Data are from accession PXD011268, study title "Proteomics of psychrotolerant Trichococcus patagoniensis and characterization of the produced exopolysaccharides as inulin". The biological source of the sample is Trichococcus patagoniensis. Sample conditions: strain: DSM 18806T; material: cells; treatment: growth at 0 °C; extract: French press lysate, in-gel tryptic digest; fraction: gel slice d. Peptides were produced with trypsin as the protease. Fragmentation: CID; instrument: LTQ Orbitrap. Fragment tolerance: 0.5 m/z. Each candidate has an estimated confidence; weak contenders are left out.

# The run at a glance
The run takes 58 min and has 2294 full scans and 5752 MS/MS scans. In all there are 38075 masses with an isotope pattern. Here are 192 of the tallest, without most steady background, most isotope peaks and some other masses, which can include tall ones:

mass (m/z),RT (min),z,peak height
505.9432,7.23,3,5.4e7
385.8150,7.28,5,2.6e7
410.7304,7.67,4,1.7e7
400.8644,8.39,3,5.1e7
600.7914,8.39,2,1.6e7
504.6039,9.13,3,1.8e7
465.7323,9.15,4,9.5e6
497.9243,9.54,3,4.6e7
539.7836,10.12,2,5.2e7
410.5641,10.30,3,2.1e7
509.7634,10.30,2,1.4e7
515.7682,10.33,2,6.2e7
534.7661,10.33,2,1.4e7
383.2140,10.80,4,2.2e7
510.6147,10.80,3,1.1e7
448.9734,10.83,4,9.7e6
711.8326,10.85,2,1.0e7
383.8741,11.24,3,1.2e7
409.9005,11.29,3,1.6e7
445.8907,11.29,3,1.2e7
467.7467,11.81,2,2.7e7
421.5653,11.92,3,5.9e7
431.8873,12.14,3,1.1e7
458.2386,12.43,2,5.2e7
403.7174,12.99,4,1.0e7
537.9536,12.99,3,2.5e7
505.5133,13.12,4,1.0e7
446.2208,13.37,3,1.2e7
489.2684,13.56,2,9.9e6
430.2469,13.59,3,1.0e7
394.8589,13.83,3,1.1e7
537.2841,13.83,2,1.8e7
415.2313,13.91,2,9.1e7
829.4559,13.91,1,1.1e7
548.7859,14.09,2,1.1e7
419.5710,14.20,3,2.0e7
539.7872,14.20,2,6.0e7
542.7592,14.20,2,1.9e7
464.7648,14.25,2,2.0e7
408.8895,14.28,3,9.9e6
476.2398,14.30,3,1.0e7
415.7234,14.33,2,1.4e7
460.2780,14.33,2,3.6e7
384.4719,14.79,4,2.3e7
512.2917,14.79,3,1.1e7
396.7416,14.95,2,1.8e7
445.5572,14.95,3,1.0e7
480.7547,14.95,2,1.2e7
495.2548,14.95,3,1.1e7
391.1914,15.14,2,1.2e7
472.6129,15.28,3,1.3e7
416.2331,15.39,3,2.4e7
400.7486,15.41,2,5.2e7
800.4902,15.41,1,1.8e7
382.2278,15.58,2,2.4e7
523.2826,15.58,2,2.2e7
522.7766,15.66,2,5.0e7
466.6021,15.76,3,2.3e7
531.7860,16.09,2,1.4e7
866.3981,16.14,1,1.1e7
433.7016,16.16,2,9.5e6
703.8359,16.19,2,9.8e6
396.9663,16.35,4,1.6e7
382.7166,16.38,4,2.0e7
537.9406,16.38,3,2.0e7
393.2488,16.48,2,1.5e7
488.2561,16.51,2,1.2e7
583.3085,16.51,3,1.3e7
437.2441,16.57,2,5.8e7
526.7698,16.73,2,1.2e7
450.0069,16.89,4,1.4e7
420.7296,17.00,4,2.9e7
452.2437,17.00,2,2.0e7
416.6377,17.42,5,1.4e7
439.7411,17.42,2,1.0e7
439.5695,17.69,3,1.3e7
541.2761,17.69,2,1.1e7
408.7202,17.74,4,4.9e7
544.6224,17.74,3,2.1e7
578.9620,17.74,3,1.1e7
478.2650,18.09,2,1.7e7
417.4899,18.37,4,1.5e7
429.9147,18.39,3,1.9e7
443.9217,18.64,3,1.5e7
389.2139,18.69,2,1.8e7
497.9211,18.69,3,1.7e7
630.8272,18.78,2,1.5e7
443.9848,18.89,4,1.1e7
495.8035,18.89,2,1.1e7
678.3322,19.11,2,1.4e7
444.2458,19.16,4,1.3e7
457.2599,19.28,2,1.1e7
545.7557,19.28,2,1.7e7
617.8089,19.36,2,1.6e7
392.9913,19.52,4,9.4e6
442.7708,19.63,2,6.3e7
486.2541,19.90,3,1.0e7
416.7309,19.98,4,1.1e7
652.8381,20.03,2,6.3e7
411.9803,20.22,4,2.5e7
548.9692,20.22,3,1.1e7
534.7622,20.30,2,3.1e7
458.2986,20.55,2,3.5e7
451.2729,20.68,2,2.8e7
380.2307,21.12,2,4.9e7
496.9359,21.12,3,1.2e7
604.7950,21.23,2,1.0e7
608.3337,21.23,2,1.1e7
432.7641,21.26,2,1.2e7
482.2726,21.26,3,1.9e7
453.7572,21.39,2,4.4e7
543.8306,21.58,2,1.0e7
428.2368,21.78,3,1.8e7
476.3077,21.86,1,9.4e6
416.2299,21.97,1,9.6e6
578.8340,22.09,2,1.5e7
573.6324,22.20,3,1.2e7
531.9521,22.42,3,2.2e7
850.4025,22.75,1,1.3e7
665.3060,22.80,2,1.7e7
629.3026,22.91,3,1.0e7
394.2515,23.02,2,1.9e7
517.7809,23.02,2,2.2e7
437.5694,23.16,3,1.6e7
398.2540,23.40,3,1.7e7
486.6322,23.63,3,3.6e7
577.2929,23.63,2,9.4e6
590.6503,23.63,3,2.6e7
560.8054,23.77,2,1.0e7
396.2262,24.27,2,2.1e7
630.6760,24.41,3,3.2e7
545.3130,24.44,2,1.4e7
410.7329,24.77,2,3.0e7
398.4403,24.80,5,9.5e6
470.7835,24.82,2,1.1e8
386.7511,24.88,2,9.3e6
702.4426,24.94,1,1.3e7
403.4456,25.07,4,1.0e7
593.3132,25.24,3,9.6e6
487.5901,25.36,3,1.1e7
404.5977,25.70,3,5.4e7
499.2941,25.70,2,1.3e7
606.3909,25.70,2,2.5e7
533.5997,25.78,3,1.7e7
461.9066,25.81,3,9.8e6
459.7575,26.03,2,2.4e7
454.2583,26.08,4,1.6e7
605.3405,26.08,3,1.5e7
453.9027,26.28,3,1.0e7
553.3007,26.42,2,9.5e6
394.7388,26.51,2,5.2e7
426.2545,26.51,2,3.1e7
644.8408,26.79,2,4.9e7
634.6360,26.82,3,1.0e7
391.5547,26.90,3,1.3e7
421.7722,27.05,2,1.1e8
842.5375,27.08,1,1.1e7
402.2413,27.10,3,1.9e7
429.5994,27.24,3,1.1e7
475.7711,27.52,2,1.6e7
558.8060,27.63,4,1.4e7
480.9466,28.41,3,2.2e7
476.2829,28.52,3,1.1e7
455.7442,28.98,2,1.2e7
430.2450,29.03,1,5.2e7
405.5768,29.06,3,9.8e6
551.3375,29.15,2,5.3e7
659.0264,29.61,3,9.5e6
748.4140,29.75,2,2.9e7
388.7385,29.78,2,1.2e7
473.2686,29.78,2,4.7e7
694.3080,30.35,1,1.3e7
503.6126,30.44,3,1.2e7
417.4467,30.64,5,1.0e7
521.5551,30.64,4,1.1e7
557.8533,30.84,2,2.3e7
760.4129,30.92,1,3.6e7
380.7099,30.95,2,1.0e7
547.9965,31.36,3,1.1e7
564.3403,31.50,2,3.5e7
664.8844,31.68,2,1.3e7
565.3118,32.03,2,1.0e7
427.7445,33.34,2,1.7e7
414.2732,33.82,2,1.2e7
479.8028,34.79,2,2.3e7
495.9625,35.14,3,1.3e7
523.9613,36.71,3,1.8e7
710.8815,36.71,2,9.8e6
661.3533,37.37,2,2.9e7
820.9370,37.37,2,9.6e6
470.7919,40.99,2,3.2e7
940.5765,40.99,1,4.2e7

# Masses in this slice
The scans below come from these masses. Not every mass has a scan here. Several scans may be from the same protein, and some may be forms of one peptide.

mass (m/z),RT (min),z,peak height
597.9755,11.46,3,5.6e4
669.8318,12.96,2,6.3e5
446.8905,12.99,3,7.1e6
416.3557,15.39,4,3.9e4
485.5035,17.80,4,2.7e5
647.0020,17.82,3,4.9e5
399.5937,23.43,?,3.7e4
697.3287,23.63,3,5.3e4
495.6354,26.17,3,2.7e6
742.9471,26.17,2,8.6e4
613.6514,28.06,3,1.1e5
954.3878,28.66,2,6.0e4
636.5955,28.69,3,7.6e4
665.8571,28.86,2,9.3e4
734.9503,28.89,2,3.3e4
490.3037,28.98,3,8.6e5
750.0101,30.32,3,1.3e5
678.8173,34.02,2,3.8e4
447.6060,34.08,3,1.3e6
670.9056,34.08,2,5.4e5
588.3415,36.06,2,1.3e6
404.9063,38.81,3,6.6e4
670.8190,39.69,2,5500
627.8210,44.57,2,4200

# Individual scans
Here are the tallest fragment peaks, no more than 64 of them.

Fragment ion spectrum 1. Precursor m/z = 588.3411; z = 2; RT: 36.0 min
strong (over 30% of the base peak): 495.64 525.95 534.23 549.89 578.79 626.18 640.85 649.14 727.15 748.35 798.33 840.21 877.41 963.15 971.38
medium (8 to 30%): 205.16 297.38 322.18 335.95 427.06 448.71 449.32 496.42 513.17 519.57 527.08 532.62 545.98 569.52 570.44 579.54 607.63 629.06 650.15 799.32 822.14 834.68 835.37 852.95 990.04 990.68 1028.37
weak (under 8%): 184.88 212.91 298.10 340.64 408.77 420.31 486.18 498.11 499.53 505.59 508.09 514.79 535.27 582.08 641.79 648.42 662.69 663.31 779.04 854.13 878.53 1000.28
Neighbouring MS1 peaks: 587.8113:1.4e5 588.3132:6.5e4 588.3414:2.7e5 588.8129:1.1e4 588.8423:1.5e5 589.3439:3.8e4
Leading candidate: VLKTALTLMGE (almost certain)
Protein: a variant or close relative of PTS system cellobiose-specific IIB component (C8U37_12052, A0A2T5IDA5)
Identified fragments: 184.88 -> a2, 212.91 -> b2, 335.95 -> y3, 513.17 -> b5, 549.89 -> y5, 626.18 -> b6, 663.31 -> y6, 727.15 -> b7, 835.37 -> y8, 840.21 -> b8, 963.15 -> y9, 971.38 -> b9, 1028.37 -> b10

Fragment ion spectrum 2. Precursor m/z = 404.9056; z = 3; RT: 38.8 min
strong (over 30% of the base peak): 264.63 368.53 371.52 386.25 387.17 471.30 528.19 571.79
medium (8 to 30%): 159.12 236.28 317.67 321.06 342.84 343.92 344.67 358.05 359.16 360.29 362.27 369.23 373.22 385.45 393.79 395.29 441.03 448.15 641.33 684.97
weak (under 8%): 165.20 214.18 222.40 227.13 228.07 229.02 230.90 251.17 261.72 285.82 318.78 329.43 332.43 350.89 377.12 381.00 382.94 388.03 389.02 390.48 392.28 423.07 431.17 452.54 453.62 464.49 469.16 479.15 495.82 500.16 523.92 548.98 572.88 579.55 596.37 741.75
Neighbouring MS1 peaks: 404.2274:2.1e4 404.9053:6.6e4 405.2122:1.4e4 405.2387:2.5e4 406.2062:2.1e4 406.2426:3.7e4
Leading candidate: IDVLMLGPQVK (highly likely)
Protein: PTS system cellobiose-specific IIB component (C8U37_12052, A0A2T5IDA5)
Identified fragments: 236.28 -> y4^2, 264.63 -> y5^2, 321.06 -> y6^2, 371.52 -> b7^2, 441.03 -> b4, 471.30 -> y4, 528.19 -> y5, 641.33 -> y6

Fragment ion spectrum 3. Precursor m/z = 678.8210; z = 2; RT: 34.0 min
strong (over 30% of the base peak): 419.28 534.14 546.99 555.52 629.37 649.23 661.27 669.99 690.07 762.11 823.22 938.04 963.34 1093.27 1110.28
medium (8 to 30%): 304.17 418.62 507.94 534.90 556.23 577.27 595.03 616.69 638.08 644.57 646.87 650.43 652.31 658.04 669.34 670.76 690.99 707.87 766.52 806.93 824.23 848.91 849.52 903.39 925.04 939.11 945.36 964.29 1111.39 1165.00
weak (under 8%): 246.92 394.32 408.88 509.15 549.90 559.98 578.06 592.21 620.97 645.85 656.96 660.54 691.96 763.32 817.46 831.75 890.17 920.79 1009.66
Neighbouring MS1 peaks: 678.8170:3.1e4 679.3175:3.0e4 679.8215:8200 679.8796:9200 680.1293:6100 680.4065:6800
Leading candidate: VFM(ox)NSLDDPFR (almost certain)
Protein: Metallophosphoesterase (C8U37_10740, A0A2T5ILI5)
Identified fragments: 246.92 -> b2, 304.17 -> y2-H2O, 419.28 -> y3, 507.94 -> b4, 534.14 -> y4, 555.52 -> y9^2, 595.03 -> b5, 629.37 -> y10^2, 649.23 -> y5, 650.43 -> y5 isotope, 669.99 -> p-H2O^2, 762.11 -> y6, 823.22 -> b7, 824.23 -> b7 isotope, 849.52 -> y7, 938.04 -> b8, 939.11 -> b8 isotope, 945.36 -> y8-H2O, 963.34 -> y8, 964.29 -> y8 isotope, 1110.28 -> y9, 1111.39 -> y9 isotope

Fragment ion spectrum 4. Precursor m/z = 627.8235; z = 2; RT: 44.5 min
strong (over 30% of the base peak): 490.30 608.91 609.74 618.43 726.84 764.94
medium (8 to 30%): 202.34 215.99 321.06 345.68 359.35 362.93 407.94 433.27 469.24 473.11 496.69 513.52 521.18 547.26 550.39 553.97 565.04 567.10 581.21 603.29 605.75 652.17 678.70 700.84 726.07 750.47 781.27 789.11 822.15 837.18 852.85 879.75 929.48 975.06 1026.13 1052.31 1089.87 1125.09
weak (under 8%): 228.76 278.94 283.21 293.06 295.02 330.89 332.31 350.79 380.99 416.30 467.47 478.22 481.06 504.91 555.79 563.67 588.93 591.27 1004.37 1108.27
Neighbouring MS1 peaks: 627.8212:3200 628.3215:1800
Leading candidate: DIFEFIGTANK (almost certain)
Protein: Metallophosphoesterase (C8U37_10740, A0A2T5ILI5)
Identified fragments: 332.31 -> y3, 416.30 -> y4-NH3, 433.27 -> y4, 473.11 -> y5-NH3, 490.30 -> y5, 603.29 -> y6, 618.43 -> p-H2O^2, 652.17 -> b5, 750.47 -> y7

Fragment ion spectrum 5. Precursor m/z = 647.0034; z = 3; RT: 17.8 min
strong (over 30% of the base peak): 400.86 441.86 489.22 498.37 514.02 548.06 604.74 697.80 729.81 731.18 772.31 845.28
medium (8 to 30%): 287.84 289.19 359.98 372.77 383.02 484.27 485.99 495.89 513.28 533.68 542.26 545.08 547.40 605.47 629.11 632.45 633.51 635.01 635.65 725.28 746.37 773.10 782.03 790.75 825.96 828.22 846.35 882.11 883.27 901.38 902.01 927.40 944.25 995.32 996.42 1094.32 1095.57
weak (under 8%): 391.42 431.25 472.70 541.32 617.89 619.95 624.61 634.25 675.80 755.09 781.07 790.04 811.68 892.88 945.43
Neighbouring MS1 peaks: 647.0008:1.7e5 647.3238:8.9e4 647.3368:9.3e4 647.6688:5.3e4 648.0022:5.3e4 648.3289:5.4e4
Leading candidate: HYRPQVTIVNGENAAGGR (almost certain)
Protein: Metallophosphoesterase (C8U37_10740, A0A2T5ILI5)
Identified fragments: 359.98 -> y4, 431.25 -> y5, 441.86 -> b7^2, 472.70 -> y10^2, 498.37 -> b8^2, 545.08 -> y6, 548.06 -> b9^2, 604.74 -> b10^2, 629.11 -> y13^2, 697.80 -> b12^2, 731.18 -> y8, 790.75 -> b14^2, 825.96 -> b15^2, 828.22 -> y9-NH3, 845.28 -> y9, 846.35 -> y9 isotope, 901.38 -> y17^2, 944.25 -> y10, 945.43 -> y10 isotope, 995.32 -> b8, 996.42 -> b8 isotope, 1094.32 -> b9

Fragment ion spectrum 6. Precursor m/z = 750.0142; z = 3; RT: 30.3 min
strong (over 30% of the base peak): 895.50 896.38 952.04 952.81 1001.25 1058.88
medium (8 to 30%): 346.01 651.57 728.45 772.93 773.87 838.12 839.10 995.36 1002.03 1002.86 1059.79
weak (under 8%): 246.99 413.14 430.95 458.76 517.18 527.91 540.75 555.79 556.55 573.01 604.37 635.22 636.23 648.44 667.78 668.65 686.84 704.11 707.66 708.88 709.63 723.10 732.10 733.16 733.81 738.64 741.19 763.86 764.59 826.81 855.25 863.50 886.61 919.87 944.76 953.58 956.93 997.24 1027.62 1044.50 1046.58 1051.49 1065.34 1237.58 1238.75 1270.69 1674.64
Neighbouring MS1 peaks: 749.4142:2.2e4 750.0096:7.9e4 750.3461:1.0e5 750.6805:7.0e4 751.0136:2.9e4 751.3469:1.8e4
Leading candidate: MDVINMQDYGM(ox)M(ox)NGEKVLK (almost certain)
Protein: PTS system cellobiose-specific IIB component (C8U37_12052, A0A2T5IDA5)
Identified fragments: 246.99 -> b2, 346.01 -> b3, 555.79 -> b9^2, 651.57 -> y11^2, 704.11 -> b6, 708.88 -> y12^2, 763.86 -> y13-H2O^2, 772.93 -> y13^2, 838.12 -> y14^2, 895.50 -> y15^2, 952.04 -> y16^2, 995.36 -> b17^2, 1001.25 -> y17^2, 1051.49 -> b18^2, 1058.88 -> y18^2

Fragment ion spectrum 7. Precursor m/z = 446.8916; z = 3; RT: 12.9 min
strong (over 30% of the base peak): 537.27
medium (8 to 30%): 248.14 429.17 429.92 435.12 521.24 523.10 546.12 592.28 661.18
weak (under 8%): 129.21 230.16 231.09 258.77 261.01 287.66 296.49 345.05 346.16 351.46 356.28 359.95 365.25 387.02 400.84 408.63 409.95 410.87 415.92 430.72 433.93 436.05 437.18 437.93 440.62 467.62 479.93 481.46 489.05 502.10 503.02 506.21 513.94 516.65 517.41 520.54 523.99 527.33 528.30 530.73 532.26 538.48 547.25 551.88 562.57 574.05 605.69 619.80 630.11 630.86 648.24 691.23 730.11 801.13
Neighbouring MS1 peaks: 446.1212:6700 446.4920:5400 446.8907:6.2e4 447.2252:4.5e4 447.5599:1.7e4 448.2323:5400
Leading candidate: QFEDKVAGTDTK (almost certain)
Protein: PTS system cellobiose-specific IIB component (C8U37_12052, A0A2T5IDA5)
Identified fragments: 230.16 -> y2-H2O, 248.14 -> y2, 429.17 -> b8-H2O^2, 521.24 -> y5, 523.10 -> y10-H2O^2, 532.26 -> y10^2, 537.27 -> b10-H2O^2, 546.12 -> b10^2, 592.28 -> y6, 605.69 -> y11^2

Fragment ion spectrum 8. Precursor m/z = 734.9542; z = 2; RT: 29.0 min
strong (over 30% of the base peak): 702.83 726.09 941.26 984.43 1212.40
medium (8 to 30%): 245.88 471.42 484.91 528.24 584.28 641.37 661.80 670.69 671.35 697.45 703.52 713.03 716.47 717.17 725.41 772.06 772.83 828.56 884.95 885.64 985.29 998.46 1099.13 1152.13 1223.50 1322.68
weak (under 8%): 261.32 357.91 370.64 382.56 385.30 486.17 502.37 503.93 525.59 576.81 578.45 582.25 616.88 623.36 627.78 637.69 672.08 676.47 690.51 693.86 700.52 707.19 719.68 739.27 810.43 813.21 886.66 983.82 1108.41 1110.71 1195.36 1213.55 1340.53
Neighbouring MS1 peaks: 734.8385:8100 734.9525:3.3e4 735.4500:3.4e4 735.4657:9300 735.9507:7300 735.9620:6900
Compared with scan 2, this peptide measures about 256.20 Da heavier. Shared peaks include scan 2's y5 and y6. Shifted by that mass: that scan's b4 to 697.45 (b6 here).
Leading candidate: KKIDVLMLGPQVK (almost certain)
Protein: PTS system cellobiose-specific IIB component (C8U37_12052, A0A2T5IDA5)
Identified fragments: 245.88 -> y2, 471.42 -> y4 or b8^2, 528.24 -> y5, 584.28 -> b5, 623.36 -> y6-H2O, 641.37 -> y6, 661.80 -> b12^2 or y12-H2O^2, 670.69 -> y12^2, 697.45 -> b6, 726.09 -> p-H2O^2, 810.43 -> b7-H2O, 828.56 -> b7, 885.64 -> y8, 886.66 -> y8 isotope, 941.26 -> b8, 984.43 -> y9, 985.29 -> y9 isotope, 998.46 -> b9, 1212.40 -> y11, 1213.55 -> y11 isotope, 1223.50 -> b11, 1322.68 -> b12, 1340.53 -> y12

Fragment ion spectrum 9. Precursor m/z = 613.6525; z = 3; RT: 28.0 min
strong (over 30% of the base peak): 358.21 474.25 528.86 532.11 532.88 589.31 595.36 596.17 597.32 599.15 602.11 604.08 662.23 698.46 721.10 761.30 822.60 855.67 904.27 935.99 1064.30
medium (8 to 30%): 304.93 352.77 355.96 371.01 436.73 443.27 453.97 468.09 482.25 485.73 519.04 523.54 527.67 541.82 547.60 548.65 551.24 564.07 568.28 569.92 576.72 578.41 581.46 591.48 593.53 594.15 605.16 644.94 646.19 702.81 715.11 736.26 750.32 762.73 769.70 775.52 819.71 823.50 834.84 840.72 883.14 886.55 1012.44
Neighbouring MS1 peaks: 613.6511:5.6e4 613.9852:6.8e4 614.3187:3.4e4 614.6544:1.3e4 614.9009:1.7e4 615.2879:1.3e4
Leading candidate: KLLSGC(cam)YIEINDQTGK (highly likely)
Protein: Metallophosphoesterase (C8U37_10740, A0A2T5ILI5)
Identified fragments: 304.93 -> y3, 468.09 -> b8^2, 482.25 -> b5-NH3, 589.31 -> b10^2, 646.19 -> b11^2, 662.23 -> y6, 855.67 -> y15^2, 904.27 -> y8, 1064.30 -> b9

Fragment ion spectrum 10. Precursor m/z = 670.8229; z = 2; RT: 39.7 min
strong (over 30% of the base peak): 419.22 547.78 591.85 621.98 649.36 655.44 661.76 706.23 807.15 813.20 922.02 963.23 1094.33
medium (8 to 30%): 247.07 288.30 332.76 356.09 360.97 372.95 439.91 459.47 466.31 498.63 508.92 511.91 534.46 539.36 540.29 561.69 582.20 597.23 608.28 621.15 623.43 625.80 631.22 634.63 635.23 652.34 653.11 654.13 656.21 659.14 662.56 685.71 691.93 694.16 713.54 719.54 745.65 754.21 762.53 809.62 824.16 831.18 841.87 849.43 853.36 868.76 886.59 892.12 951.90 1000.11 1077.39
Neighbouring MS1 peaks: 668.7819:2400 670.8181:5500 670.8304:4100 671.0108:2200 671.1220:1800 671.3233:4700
Against scan 3, the neutral mass is about 16.00 Da lighter. Shared peaks include that scan's b2, y3, y5, y7 and y8. Moved by the same mass, divided by the ion's charge: that scan's b7 to 807.15, b8 to 922.02, y9 to 1094.33, y9^2 to 547.78, y10^2 to 621.15.
Leading candidate: VFMNSLDDPFR (almost certain)
Protein: Metallophosphoesterase (C8U37_10740, A0A2T5ILI5)
Identified fragments: 247.07 -> b2, 419.22 -> y3, 547.78 -> y9^2, 621.15 -> y10^2, 649.36 -> y5, 661.76 -> p-H2O^2, 807.15 -> b7, 849.43 -> y7, 922.02 -> b8, 963.23 -> y8, 1094.33 -> y9

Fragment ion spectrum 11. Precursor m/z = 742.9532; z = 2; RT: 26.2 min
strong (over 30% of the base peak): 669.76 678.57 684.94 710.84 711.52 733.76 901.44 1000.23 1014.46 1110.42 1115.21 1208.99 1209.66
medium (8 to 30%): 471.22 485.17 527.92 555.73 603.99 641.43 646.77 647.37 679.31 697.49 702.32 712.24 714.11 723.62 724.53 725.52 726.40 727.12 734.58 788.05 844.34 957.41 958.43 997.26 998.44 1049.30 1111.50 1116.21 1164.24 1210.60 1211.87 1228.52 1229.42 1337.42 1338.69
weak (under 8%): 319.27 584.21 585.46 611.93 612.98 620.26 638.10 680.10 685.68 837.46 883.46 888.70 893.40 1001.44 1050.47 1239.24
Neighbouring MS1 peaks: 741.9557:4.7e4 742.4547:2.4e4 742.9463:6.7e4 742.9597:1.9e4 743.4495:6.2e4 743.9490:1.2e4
Relative to scan 8, the neutral mass is about 16.00 Da heavier. The peaks in common include that scan's b5, b6, y5 and y6. Shifted by that mass: that scan's b7 to 844.34, b8 to 957.41, b9 to 1014.46, b12 to 1338.69, y8 to 901.44.
Leading candidate: KKIDVLM(ox)LGPQVK (almost certain)
Protein: PTS system cellobiose-specific IIB component (C8U37_12052, A0A2T5IDA5)
Identified fragments: 471.22 -> y4, 485.17 -> b4, 527.92 -> y5, 584.21 -> b5, 620.26 -> b11^2, 641.43 -> y6, 669.76 -> b12^2 or y12-H2O^2, 678.57 -> y12^2, 679.31 -> b6-H2O, 697.49 -> b6, 733.76 -> p-H2O^2, 788.05 -> y7, 844.34 -> b7, 883.46 -> y8-H2O, 901.44 -> y8, 957.41 -> b8, 958.43 -> b8 isotope, 1000.23 -> y9, 1014.46 -> b9, 1115.21 -> y10, 1116.21 -> y10 isotope, 1228.52 -> y11, 1229.42 -> y11 isotope, 1338.69 -> b12

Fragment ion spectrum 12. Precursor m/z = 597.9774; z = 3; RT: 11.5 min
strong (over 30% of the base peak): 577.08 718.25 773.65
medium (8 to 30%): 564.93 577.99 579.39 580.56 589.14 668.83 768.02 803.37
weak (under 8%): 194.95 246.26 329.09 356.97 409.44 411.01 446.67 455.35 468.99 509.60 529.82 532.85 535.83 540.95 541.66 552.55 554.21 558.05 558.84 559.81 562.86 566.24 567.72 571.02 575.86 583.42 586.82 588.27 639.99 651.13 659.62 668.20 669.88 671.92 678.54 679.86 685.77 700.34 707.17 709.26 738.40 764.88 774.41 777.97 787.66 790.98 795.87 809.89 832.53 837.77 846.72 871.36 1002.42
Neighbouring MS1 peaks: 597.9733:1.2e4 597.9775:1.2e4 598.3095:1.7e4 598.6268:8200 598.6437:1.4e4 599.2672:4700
Leading candidate: VSAVVGTHTHVQTNDAR (almost certain)
Protein: Metallophosphoesterase (C8U37_10740, A0A2T5ILI5)
Identified fragments: 356.97 -> b4, 558.05 -> y5-H2O, 564.93 -> y16^3, 580.56 -> y10-H2O^2, 668.83 -> y12^2, 718.25 -> y13^2, 768.02 -> y14^2, 773.65 -> b15^2, 803.37 -> y7 or y15^2, 846.72 -> y16^2

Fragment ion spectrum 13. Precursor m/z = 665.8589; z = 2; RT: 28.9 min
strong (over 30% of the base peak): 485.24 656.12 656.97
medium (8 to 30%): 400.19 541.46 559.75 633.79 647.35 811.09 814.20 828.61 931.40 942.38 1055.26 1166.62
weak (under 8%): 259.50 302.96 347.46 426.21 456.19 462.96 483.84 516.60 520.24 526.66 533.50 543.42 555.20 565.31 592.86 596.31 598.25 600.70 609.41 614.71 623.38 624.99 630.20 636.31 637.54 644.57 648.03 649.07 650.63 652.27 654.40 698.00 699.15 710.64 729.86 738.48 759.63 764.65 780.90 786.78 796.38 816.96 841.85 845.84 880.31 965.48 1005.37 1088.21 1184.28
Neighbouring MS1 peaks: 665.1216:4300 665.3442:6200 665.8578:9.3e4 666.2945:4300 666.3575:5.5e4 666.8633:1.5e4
Leading candidate: QM(ox)LQDTLPQLK (almost certain)
Protein: Metallophosphoesterase (C8U37_10740, A0A2T5ILI5)
Identified fragments: 485.24 -> y4, 598.25 -> y5, 656.97 -> p-H2O^2, 699.15 -> y6, 796.38 -> y7-H2O, 814.20 -> y7, 942.38 -> y8, 1055.26 -> y9

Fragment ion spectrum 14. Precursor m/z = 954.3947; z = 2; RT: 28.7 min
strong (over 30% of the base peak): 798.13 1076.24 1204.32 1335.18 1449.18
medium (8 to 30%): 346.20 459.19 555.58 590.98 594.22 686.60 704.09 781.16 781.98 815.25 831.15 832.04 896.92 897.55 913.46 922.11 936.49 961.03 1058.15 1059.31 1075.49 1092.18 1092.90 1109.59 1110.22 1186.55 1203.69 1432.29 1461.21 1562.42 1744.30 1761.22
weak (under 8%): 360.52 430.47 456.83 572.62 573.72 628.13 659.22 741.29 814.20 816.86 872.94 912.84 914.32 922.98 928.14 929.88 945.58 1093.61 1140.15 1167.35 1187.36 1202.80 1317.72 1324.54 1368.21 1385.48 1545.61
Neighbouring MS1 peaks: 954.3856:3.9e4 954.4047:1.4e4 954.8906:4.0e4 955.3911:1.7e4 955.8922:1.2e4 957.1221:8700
Leading candidate: MDVINMQDYGM(ox)M(ox)NGEK (almost certain)
Protein: PTS system cellobiose-specific IIB component (C8U37_12052, A0A2T5IDA5)
Identified fragments: 459.19 -> b4, 594.22 -> y5, 659.22 -> y11-H2O^2, 704.09 -> b6, 798.13 -> y7, 814.20 -> b7-H2O, 815.25 -> b7-NH3, 831.15 -> y14^2, 832.04 -> b7, 961.03 -> y8, 1058.15 -> y9-H2O, 1059.31 -> y9-H2O isotope, 1076.24 -> y9, 1092.18 -> b9-H2O, 1110.22 -> b9, 1167.35 -> b10, 1204.32 -> y10, 1335.18 -> y11, 1432.29 -> y12-NH3, 1449.18 -> y12, 1461.21 -> b12, 1562.42 -> y13, 1744.30 -> b15-NH3, 1761.22 -> b15

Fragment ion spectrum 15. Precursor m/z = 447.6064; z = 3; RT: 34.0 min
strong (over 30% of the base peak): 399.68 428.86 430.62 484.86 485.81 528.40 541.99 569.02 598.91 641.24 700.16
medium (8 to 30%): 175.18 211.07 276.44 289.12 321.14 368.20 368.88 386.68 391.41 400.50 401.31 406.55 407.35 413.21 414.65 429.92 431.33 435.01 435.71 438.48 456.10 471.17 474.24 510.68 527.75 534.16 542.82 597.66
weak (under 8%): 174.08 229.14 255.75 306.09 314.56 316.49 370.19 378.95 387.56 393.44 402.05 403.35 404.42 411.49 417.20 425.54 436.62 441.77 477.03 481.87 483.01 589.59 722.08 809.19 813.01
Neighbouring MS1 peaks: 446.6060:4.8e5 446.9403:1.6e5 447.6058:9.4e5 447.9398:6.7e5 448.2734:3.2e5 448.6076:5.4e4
Compared with scan 8, the neutral mass is about 128.10 Da lighter. Shared peaks include scan 8's y5 and y6. Shifted by that mass: that scan's b5 to 456.10 (b4 here), b6 to 569.02 (b5 here), b7 to 700.16 (b6 here).
Leading candidate: KIDVLMLGPQVK (highly likely)
Protein: PTS system cellobiose-specific IIB component (C8U37_12052, A0A2T5IDA5)
Identified fragments: 321.14 -> y6^2, 386.68 -> y7^2, 435.71 -> b8^2, 456.10 -> b4, 471.17 -> y4, 528.40 -> y5, 569.02 -> b5, 597.66 -> b11^2 or y11-H2O^2, 641.24 -> y6, 700.16 -> b6

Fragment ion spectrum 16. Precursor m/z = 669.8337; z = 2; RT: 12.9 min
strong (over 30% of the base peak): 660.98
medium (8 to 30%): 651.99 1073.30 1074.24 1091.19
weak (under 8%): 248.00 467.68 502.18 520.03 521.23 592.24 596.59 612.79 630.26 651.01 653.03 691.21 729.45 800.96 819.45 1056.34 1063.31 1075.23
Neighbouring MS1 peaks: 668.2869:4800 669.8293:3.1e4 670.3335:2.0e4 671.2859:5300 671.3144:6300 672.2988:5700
Leading candidate: QFEDKVAGTDTK (almost certain)
Protein: PTS system cellobiose-specific IIB component (C8U37_12052, A0A2T5IDA5)
Identified fragments: 520.03 -> b4, 521.23 -> y5, 592.24 -> y6, 660.98 -> p-H2O^2, 691.21 -> y7, 819.45 -> y8, 1073.30 -> b10-H2O, 1074.24 -> b10-NH3, 1075.23 -> b10-NH3 isotope, 1091.19 -> b10

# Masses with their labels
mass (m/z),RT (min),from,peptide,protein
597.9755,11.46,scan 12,VSAVVGTHTHVQTNDAR,Metallophosphoesterase (A0A2T5ILI5)
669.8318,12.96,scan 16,QFEDKVAGTDTK,PTS system cellobiose-specific IIB component (A0A2T5IDA5)
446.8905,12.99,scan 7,QFEDKVAGTDTK,PTS system cellobiose-specific IIB component (A0A2T5IDA5)
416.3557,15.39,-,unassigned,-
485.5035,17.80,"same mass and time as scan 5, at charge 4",HYRPQVTIVNGENAAGGR,Metallophosphoesterase (A0A2T5ILI5)
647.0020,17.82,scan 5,HYRPQVTIVNGENAAGGR,Metallophosphoesterase (A0A2T5ILI5)
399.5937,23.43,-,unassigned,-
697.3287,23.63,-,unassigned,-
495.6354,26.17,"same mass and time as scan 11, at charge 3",KKIDVLM(ox)LGPQVK,PTS system cellobiose-specific IIB component (A0A2T5IDA5)
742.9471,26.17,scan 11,KKIDVLM(ox)LGPQVK,PTS system cellobiose-specific IIB component (A0A2T5IDA5)
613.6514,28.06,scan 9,KLLSGC(cam)YIEINDQTGK,Metallophosphoesterase (A0A2T5ILI5)
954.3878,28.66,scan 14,MDVINMQDYGM(ox)M(ox)NGEK,PTS system cellobiose-specific IIB component (A0A2T5IDA5)
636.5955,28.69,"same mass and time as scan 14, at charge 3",MDVINMQDYGM(ox)M(ox)NGEK,PTS system cellobiose-specific IIB component (A0A2T5IDA5)
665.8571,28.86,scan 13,QM(ox)LQDTLPQLK,Metallophosphoesterase (A0A2T5ILI5)
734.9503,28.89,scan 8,KKIDVLMLGPQVK,PTS system cellobiose-specific IIB component (A0A2T5IDA5)
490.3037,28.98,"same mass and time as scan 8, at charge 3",KKIDVLMLGPQVK,PTS system cellobiose-specific IIB component (A0A2T5IDA5)
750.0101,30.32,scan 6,MDVINMQDYGM(ox)M(ox)NGEKVLK,PTS system cellobiose-specific IIB component (A0A2T5IDA5)
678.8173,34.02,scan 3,VFM(ox)NSLDDPFR,Metallophosphoesterase (A0A2T5ILI5)
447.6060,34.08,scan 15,KIDVLMLGPQVK,PTS system cellobiose-specific IIB component (A0A2T5IDA5)
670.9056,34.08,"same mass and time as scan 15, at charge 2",KIDVLMLGPQVK,PTS system cellobiose-specific IIB component (A0A2T5IDA5)
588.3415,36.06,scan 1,VLKTALTLMGE,a variant or close relative of PTS system cellobiose-specific IIB component (A0A2T5IDA5)
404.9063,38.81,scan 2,IDVLMLGPQVK,PTS system cellobiose-specific IIB component (A0A2T5IDA5)
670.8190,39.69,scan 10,VFMNSLDDPFR,Metallophosphoesterase (A0A2T5ILI5)
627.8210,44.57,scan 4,DIFEFIGTANK,Metallophosphoesterase (A0A2T5ILI5)

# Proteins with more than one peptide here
- Scans 1, 2, 6, 7, 8, 11, 14, 15 and 16: 7 peptides of PTS system cellobiose-specific IIB component (C8U37_12052, A0A2T5IDA5) or of its close relatives.
- Scans 3, 4, 5, 9, 10, 12 and 13: 6 peptides of Metallophosphoesterase (C8U37_10740, A0A2T5ILI5). These scans cover residues 16-26, 28-45, 74-84, 119-129, 168-184 and 233-248 of its 268 residues.